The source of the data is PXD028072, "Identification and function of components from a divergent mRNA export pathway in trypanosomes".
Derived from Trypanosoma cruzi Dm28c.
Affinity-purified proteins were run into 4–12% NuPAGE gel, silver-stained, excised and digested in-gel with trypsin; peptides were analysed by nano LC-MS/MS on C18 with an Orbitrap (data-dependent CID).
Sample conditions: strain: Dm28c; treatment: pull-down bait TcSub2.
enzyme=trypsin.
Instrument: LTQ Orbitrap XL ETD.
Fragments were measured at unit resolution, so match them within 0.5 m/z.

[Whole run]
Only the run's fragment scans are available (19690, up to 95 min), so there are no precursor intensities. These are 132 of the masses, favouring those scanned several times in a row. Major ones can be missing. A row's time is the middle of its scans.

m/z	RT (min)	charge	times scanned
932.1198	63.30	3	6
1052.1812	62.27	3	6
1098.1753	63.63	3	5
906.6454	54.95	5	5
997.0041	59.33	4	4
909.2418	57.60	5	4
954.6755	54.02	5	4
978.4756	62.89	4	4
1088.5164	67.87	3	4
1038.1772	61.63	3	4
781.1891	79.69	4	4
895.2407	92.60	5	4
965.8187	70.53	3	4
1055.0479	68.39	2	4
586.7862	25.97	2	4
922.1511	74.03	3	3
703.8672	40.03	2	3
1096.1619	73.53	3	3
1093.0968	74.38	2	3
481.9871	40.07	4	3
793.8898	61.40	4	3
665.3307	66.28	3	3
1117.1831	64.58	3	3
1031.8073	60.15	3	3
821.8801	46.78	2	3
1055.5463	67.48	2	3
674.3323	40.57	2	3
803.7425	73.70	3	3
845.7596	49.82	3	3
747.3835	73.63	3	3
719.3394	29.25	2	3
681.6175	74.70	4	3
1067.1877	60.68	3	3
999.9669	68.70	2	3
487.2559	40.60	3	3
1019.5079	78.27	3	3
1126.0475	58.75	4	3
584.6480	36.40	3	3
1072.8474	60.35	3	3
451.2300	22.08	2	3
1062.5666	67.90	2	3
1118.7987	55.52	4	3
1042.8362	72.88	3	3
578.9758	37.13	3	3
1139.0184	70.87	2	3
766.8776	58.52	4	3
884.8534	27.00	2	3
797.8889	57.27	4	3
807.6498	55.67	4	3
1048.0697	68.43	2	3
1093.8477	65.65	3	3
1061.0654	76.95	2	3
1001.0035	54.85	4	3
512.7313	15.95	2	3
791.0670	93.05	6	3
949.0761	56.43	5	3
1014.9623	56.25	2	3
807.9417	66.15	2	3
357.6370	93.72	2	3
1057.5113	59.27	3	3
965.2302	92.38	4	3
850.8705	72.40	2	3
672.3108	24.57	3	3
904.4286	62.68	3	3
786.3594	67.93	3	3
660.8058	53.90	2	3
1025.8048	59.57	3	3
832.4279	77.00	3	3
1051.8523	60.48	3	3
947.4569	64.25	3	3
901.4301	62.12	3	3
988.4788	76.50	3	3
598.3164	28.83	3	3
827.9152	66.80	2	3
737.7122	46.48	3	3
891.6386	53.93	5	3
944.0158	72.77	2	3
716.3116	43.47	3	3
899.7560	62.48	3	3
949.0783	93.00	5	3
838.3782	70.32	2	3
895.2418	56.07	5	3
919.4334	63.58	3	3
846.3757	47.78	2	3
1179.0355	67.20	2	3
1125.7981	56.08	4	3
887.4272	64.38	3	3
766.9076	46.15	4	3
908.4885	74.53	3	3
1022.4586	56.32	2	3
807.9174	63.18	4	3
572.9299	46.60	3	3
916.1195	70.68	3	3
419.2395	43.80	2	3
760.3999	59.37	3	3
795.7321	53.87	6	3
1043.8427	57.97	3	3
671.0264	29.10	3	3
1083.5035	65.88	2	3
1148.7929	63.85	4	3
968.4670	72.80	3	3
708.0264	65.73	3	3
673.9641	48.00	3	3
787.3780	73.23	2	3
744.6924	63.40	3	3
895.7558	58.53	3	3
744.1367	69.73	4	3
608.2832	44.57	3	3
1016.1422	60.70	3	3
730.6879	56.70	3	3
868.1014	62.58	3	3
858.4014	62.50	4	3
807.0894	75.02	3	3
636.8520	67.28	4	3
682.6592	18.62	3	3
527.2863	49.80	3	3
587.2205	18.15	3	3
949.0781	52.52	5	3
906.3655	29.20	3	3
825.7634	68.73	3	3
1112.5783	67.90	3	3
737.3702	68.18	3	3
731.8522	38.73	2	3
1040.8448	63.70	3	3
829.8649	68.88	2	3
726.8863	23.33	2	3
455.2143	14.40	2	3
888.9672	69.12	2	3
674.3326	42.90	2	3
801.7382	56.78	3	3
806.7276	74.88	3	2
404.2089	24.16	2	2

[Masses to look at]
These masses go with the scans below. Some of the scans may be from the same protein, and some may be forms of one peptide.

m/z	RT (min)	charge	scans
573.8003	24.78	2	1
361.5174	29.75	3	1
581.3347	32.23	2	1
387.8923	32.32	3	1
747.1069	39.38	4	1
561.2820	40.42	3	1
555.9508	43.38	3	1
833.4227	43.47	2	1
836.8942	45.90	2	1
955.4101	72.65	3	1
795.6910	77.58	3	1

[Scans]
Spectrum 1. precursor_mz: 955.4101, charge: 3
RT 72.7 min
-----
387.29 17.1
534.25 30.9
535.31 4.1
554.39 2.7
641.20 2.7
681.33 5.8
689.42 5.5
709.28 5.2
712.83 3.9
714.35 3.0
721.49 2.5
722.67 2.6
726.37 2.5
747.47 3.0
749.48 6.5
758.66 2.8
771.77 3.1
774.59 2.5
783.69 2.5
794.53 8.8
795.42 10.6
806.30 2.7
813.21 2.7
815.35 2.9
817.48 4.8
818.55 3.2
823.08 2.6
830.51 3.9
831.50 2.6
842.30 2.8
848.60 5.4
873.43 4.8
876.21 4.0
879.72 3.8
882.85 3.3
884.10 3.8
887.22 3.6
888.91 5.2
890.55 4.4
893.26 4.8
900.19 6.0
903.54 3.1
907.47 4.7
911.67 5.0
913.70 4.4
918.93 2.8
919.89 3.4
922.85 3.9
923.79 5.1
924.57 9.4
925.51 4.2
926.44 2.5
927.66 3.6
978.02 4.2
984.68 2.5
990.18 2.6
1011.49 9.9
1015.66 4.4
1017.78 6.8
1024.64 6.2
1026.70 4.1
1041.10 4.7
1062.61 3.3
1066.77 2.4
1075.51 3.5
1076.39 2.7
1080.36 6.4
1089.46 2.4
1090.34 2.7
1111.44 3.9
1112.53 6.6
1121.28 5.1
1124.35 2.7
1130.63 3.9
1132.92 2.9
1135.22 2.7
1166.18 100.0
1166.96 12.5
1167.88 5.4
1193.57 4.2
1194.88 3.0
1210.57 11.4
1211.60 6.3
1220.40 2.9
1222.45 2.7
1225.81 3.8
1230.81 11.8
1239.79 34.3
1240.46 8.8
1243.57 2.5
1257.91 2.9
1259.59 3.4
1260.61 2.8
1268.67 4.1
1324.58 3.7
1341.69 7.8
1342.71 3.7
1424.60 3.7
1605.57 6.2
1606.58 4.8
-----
Candidate sequences:
1) VTGC[Carbamidomethyl]AGYSEADVMTYFTSENFFPDR [0.99]
Matched peaks:
- y3, 387.29
- y4, 534.25
- y5, 681.33
- y6, 795.42
- y7, 924.57
- y8, 1011.49
- y9, 1112.53
- y10, 1259.59
- b7, 709.28
- b11, 1111.44
- b12, 1210.57
- b21++, 1166.18
- b22++, 1239.79
- b14-H2O, 1424.60
- b15-H2O++, 794.53
- b22-H2O++, 1230.81
- y4 M+1, 535.31
- b12 M+1, 1211.60
- y10 M+1, 1260.61

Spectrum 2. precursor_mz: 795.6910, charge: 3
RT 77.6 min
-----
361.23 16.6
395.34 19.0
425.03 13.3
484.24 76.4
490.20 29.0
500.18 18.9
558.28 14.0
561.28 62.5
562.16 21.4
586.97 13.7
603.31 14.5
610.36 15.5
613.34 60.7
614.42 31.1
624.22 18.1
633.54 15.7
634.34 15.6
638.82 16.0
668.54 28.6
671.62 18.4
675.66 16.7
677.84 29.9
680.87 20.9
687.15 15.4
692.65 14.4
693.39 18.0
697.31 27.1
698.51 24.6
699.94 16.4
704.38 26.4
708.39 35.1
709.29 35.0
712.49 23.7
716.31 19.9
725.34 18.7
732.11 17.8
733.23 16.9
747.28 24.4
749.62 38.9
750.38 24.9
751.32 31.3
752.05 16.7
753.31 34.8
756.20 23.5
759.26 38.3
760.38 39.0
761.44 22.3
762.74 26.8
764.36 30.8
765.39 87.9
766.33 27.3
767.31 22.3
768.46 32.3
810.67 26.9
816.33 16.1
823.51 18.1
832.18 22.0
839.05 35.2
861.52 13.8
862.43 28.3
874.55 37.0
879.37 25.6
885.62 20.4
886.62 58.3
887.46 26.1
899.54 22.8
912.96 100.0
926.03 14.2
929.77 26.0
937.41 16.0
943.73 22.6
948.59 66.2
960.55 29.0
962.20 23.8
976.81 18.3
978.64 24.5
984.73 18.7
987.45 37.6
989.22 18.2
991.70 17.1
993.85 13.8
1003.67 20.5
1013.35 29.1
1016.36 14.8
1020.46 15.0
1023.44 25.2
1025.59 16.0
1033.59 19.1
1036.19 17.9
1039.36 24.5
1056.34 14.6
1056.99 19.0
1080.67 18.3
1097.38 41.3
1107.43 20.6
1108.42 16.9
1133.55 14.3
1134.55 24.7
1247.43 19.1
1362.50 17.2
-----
Candidate sequences: unassigned

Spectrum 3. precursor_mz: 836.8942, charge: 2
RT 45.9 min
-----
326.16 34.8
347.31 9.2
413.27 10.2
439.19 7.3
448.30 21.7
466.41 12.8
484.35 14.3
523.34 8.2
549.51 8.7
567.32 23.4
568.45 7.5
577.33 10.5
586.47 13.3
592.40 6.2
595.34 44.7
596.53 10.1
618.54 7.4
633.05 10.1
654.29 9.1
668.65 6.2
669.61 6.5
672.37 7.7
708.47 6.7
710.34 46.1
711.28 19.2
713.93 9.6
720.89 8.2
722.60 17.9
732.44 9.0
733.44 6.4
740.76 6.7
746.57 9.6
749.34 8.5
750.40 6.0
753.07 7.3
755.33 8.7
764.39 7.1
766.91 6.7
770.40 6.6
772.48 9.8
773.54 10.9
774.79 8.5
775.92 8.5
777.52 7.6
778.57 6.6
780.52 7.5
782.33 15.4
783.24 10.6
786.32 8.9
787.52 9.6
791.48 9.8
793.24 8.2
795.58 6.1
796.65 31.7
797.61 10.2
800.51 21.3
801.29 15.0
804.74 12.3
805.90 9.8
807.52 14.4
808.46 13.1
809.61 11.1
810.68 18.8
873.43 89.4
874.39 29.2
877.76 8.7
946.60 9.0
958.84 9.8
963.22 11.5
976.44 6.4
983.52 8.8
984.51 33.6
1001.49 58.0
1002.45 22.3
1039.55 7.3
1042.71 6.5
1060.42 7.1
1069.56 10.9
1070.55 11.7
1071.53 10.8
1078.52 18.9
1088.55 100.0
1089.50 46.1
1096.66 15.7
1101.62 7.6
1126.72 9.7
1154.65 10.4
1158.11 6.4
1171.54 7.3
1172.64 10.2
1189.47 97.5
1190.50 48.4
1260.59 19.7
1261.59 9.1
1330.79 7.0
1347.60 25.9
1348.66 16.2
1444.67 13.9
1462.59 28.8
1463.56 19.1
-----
Candidate sequences:
1) PLDSATSQYDFTTAR [0.99]
Matched peaks:
- y3, 347.31
- y4, 448.30
- y5, 595.34
- y6, 710.34
- y7, 873.43
- y8, 1001.49
- y9, 1088.55
- y10, 1189.47
- y11, 1260.59
- y12, 1347.60
- y13, 1462.59
- b3, 326.16
- b4, 413.27
- b5, 484.35
- b7, 672.37
- b8, 800.51
- b10, 1078.52
- y5-H2O, 577.33
- y8-H2O, 983.52
- y8-NH3, 984.51
- y9-H2O, 1070.55
- y10-H2O, 1171.54
- y13-H2O, 1444.67
- b6-H2O, 567.32
- b7-H2O, 654.29
- b8-H2O, 782.33
- b10-H2O, 1060.42
- b6-H2O M+1, 568.45
- y5 M+1, 596.53
- y6 M+1, 711.28
- y7 M+1, 874.39
- y8 M+1, 1002.45
- y9 M+1, 1089.50
- y10 M+1, 1190.50
- y11 M+1, 1261.59
- y12 M+1, 1348.66
- y13 M+1, 1463.56

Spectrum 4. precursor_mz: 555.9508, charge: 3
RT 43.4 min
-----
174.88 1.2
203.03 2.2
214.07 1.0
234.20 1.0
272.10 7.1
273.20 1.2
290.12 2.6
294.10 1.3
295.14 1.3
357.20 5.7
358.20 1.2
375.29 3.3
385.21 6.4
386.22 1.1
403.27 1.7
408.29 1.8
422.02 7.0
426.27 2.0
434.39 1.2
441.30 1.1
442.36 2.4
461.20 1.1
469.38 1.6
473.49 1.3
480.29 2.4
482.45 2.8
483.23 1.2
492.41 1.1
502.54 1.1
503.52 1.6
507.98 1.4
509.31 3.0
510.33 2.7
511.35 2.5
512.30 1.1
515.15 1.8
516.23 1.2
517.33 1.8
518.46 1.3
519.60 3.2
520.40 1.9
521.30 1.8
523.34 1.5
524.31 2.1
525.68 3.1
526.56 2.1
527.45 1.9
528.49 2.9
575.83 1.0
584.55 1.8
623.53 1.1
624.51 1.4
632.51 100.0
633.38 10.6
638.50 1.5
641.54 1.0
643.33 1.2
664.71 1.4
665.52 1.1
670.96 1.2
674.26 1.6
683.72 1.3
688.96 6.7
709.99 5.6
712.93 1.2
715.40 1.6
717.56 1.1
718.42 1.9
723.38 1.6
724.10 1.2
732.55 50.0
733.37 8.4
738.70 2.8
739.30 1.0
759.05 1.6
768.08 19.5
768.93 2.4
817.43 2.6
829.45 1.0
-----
Candidate sequences:
1) MASIPEADNVVQHVR [0.99]
Matched peaks:
- y7++, 426.27
- y11++, 632.51
- y12++, 688.96
- y13++, 732.55
- y14++, 768.08
- b2, 203.03
- b3, 290.12
- b3-H2O, 272.10
- b4-H2O, 385.21
- b4-H2O M+1, 386.22

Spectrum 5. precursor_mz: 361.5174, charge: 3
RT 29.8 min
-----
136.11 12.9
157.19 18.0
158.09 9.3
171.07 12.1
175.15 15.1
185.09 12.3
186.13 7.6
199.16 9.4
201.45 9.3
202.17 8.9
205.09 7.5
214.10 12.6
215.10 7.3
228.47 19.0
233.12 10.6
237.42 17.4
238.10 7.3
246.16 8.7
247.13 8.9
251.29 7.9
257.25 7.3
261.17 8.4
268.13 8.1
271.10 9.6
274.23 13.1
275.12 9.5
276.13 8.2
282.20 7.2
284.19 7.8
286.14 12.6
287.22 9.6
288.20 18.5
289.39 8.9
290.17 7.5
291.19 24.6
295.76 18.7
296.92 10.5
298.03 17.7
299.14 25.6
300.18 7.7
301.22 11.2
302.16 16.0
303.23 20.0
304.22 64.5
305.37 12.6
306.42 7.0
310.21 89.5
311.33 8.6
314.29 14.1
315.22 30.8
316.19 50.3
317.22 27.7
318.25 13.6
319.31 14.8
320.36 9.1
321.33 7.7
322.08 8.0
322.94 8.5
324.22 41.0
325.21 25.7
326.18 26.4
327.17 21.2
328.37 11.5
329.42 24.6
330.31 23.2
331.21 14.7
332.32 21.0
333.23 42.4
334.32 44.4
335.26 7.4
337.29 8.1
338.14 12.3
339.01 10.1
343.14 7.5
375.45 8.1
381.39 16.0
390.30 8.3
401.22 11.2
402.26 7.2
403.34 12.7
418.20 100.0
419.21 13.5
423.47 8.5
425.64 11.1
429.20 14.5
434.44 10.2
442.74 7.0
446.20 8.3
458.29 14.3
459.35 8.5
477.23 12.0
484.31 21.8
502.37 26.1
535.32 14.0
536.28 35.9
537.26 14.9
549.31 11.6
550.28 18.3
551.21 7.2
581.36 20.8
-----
Candidate sequences:
1) RFPTYNER [0.70]
2) something else [0.30]
Matched peaks:
- y1, 175.15
- y3, 418.20
- y4, 581.36
- y4++, 291.19
- b4, 502.37
- b5++, 333.23
- y4-H2O++, 282.20
- b5-H2O++, 324.22
- y2 or b2, 304.22
- y6++ or b6++, 390.30
- b3 or y3-NH3, 401.22
- immonium Y, 136.11
- y3 M+1, 419.21

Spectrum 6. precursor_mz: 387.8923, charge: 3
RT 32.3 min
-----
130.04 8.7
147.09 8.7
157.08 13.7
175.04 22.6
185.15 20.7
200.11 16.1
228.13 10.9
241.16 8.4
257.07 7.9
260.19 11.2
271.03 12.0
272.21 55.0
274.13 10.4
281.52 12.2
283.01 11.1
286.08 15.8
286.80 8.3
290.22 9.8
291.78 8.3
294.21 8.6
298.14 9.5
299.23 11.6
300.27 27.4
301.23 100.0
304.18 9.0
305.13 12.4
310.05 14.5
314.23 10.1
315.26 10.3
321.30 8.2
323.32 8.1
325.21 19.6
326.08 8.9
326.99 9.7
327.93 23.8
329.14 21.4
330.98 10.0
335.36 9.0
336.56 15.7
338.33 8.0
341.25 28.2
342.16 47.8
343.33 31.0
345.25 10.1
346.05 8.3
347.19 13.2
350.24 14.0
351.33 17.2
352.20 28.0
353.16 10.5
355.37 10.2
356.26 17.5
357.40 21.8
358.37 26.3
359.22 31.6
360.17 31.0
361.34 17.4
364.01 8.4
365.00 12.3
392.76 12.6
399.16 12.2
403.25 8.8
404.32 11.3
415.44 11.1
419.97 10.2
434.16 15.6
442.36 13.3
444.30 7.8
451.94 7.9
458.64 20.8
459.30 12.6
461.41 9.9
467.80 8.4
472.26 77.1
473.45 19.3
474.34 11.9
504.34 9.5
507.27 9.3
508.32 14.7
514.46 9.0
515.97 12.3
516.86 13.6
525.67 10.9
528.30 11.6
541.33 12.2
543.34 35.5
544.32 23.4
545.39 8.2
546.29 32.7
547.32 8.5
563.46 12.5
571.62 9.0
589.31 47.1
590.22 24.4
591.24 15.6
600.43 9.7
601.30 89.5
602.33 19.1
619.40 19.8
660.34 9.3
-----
Candidate sequences:
1) KVPFAGGTVSAK [0.99]
Matched peaks:
- y1, 147.09
- y3, 305.13
- y4, 404.32
- y7, 619.40
- y10++, 467.80
- b2, 228.13
- b3, 325.21
- b4, 472.26
- b5, 543.34
- b5++, 272.21
- b6, 600.43
- a4, 444.30
- b4 M+1, 473.45

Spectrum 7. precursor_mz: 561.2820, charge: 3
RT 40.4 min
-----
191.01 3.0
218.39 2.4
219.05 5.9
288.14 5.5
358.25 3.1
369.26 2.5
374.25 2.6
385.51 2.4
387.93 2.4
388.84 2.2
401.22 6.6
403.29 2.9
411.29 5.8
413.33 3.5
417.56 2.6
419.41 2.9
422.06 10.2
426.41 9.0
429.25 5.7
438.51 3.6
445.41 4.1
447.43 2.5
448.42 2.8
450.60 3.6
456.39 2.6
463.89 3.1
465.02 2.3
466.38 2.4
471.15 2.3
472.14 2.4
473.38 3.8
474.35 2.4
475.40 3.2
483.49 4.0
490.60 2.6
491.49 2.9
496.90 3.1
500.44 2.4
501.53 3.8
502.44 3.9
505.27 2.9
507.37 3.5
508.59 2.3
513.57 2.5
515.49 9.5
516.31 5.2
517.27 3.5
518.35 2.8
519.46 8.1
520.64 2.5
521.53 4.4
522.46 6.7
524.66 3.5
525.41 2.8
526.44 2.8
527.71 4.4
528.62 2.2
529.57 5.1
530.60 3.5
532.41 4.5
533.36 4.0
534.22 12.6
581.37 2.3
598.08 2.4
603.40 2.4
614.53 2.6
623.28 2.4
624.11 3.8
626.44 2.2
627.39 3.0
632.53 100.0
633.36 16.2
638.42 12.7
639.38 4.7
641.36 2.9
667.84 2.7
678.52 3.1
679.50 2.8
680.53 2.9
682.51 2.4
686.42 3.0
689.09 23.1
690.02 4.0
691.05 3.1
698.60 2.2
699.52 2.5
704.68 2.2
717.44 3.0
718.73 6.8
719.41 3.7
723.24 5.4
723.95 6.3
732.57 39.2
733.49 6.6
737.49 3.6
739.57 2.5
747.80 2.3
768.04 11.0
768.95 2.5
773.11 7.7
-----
Relative to scan 4, the neutral mass is about 15.99 Da heavier. Shared peaks include scan 4's y7++, y11++, y12++, y13++ and y14++.
Candidate sequences:
1) M[Oxidation]ASIPEADNVVQHVR [0.99]
Matched peaks:
- y3, 411.29
- y5, 638.42
- y6, 737.49
- y7++, 426.41
- y9++, 519.46
- y11++, 632.53
- y11+++, 422.06
- y12++, 689.09
- y13++, 732.57
- y14++, 768.04
- y5 M+1, 639.38

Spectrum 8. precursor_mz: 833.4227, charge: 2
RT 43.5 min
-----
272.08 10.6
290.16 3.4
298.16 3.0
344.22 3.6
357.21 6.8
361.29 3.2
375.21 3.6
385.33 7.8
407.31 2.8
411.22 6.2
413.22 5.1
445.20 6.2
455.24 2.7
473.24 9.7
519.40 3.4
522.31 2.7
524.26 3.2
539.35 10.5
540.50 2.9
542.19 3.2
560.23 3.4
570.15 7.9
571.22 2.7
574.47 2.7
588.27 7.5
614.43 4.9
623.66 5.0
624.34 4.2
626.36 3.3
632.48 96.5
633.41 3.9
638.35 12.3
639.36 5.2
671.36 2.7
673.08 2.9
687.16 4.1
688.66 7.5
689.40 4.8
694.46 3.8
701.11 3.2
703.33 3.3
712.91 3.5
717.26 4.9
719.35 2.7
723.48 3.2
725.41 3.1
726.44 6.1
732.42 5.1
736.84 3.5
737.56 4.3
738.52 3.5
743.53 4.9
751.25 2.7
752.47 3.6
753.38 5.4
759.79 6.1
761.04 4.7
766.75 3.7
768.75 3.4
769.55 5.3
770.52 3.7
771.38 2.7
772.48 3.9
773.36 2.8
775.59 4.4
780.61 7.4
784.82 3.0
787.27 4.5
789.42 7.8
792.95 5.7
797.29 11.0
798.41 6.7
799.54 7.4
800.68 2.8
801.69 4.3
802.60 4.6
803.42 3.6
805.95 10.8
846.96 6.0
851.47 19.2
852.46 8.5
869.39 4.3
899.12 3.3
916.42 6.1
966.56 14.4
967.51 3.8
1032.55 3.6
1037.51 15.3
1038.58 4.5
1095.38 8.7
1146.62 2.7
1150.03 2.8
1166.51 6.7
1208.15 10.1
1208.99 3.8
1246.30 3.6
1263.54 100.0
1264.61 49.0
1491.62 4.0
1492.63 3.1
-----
Relative to scan 7, the neutral mass is about 15.99 Da lighter. The peaks in common include scan 7's y3, y5, y6 and y11++.
Candidate sequences:
1) MASIPEADNVVQHVR [0.99]
Matched peaks:
- y3, 411.22
- y4, 539.35
- y5, 638.35
- y6, 737.56
- y7, 851.47
- y8, 966.56
- y9, 1037.51
- y10, 1166.51
- y11, 1263.54
- y11++, 632.48
- b3, 290.16
- b14, 1491.62
- y4-NH3, 522.31
- b3-H2O, 272.08
- b8-H2O, 797.29
- a4, 375.21
- y4 M+1, 540.50
- y5 M+1, 639.36
- b8-H2O M+1, 798.41
- y7 M+1, 852.46
- y8 M+1, 967.51
- y9 M+1, 1038.58
- y11 M+1, 1264.61
- b14 M+1, 1492.63

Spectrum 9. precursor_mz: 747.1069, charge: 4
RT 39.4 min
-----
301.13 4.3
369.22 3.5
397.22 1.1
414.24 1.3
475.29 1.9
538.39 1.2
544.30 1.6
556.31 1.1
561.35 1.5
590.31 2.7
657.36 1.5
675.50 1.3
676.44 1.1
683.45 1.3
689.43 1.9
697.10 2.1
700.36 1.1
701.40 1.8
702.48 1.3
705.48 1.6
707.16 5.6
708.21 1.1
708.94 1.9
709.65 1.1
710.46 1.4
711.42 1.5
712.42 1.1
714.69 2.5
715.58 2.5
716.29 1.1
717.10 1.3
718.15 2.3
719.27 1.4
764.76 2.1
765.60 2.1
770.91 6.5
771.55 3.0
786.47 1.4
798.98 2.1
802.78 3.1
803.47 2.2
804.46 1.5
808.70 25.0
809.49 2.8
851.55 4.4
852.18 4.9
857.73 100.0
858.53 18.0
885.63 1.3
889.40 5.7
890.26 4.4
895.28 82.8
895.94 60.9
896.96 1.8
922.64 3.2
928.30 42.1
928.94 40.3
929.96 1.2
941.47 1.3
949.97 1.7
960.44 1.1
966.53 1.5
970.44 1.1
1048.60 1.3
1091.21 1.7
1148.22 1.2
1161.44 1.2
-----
Candidate sequences:
1) SNVLFIEGPKENNENHTEQNVDEGAAK via the M+2 peak [0.95]
Matched peaks:
- y6, 590.31
- y13++, 707.16
- y14++, 771.55
- y22+++, 808.70
- y23+++, 857.73
- y24+++, 895.28
- y25+++, 928.30
- b3, 301.13

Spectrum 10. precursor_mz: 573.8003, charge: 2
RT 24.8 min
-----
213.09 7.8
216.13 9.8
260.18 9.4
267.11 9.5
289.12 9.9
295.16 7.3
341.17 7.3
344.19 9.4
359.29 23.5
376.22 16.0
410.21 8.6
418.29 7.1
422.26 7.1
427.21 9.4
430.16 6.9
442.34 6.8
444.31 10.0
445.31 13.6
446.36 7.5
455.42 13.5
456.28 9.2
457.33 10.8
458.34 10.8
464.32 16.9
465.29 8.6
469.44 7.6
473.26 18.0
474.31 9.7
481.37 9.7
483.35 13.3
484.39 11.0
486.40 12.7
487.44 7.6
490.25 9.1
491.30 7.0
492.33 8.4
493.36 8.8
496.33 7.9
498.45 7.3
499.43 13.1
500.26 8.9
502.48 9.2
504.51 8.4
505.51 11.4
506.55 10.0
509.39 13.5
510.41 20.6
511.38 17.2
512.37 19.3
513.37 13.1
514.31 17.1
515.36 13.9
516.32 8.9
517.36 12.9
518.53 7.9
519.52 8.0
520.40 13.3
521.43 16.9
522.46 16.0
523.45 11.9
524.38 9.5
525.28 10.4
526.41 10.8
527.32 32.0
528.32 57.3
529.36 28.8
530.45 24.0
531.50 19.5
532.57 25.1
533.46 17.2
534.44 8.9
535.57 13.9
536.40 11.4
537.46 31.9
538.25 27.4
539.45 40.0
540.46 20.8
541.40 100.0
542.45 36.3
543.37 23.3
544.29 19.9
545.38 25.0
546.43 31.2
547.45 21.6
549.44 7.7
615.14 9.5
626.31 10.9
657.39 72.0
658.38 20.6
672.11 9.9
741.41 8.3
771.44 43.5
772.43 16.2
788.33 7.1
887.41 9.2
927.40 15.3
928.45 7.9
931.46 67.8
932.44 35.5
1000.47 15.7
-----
Candidate sequences:
1) SKC[Carbamidomethyl]NPSNVLK [0.99]
Matched peaks:
- y2, 260.18
- y3, 359.29
- y6, 657.39
- y7, 771.44
- y8, 931.46
- b2, 216.13
- b3, 376.22
- b4, 490.25
- b7, 788.33
- b8, 887.41
- b9, 1000.47
- y3-H2O, 341.17
- y4 or b4-NH3, 473.26
- y6 M+1, 658.38
- y7 M+1, 772.43
- y8 M+1, 932.44

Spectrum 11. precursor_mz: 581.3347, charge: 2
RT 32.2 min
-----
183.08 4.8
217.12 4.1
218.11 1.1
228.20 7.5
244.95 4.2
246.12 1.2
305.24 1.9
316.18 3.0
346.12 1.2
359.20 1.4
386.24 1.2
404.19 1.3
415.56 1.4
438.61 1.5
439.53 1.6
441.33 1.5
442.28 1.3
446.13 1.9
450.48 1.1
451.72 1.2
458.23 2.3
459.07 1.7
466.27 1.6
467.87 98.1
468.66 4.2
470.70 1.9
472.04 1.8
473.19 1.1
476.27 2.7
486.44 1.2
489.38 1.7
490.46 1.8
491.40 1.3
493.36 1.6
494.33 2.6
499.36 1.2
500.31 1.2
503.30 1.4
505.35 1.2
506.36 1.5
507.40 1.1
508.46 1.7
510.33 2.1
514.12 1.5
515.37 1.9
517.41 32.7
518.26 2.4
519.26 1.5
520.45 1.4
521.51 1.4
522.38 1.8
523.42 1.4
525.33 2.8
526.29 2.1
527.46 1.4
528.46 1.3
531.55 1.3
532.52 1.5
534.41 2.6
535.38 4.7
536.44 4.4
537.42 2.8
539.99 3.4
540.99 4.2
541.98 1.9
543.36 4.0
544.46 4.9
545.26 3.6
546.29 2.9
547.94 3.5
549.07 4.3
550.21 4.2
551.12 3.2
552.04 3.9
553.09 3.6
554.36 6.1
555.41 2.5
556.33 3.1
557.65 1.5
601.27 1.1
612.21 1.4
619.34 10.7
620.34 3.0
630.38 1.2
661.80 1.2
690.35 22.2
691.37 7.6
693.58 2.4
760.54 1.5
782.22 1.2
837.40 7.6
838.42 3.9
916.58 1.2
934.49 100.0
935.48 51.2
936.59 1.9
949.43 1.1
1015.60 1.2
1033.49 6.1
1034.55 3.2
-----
Same neutral mass as scan 6, at another charge and at about the same time. The peaks in common include that scan's b2, b5, y7 and y10++.
Candidate sequences:
1) KVPFAGGTVSAK [0.99]
Matched peaks:
- y7, 619.34
- y8, 690.35
- y9, 837.40
- y10, 934.49
- y10++, 467.87
- y11, 1033.49
- y11++, 517.41
- b2, 228.20
- b5, 543.36
- b5-H2O, 525.33
- y7 M+1, 620.34
- y8 M+1, 691.37
- y9 M+1, 838.42
- y10 M+1, 935.48
- y11 M+1, 1034.55

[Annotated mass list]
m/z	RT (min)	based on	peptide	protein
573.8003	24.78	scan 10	SKC[Carbamidomethyl]NPSNVLK	PTBP1-like RNA recognition motif 2 domain-containing protein (A0A2V2WTR9)
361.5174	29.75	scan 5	RFPTYNER (uncertain)	PTBP1-like RNA recognition motif 2 domain-containing protein (A0A2V2WTR9), if the peptide is right
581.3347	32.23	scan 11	KVPFAGGTVSAK	PTBP1-like RNA recognition motif 2 domain-containing protein (A0A2V2WTR9)
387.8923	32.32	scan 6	KVPFAGGTVSAK	PTBP1-like RNA recognition motif 2 domain-containing protein (A0A2V2WTR9)
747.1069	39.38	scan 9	SNVLFIEGPKENNENHTEQNVDEGAAK via the M+2 peak	PTBP1-like RNA recognition motif 2 domain-containing protein (A0A2V2WTR9)
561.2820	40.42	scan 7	M[Oxidation]ASIPEADNVVQHVR	PTBP1-like RNA recognition motif 2 domain-containing protein (A0A2V2WTR9)
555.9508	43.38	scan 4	MASIPEADNVVQHVR	PTBP1-like RNA recognition motif 2 domain-containing protein (A0A2V2WTR9)
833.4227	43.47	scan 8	MASIPEADNVVQHVR	PTBP1-like RNA recognition motif 2 domain-containing protein (A0A2V2WTR9)
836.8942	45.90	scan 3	PLDSATSQYDFTTAR	PTBP1-like RNA recognition motif 2 domain-containing protein (A0A2V2WTR9)
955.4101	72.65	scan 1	VTGC[Carbamidomethyl]AGYSEADVMTYFTSENFFPDR	PTBP1-like RNA recognition motif 2 domain-containing protein (A0A2V2WTR9)
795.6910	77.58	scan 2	unassigned	-

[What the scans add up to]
- Scans 1, 3, 4, 6, 7, 8, 9, 10 and 11: 6 peptides of PTBP1-like RNA recognition motif 2 domain-containing protein (C3747_55g103, A0A2V2WTR9). These scans cover residues 302-328, 345-359, 367-401 and 437-463 of its 464 residues. Scan 5 may belong here too.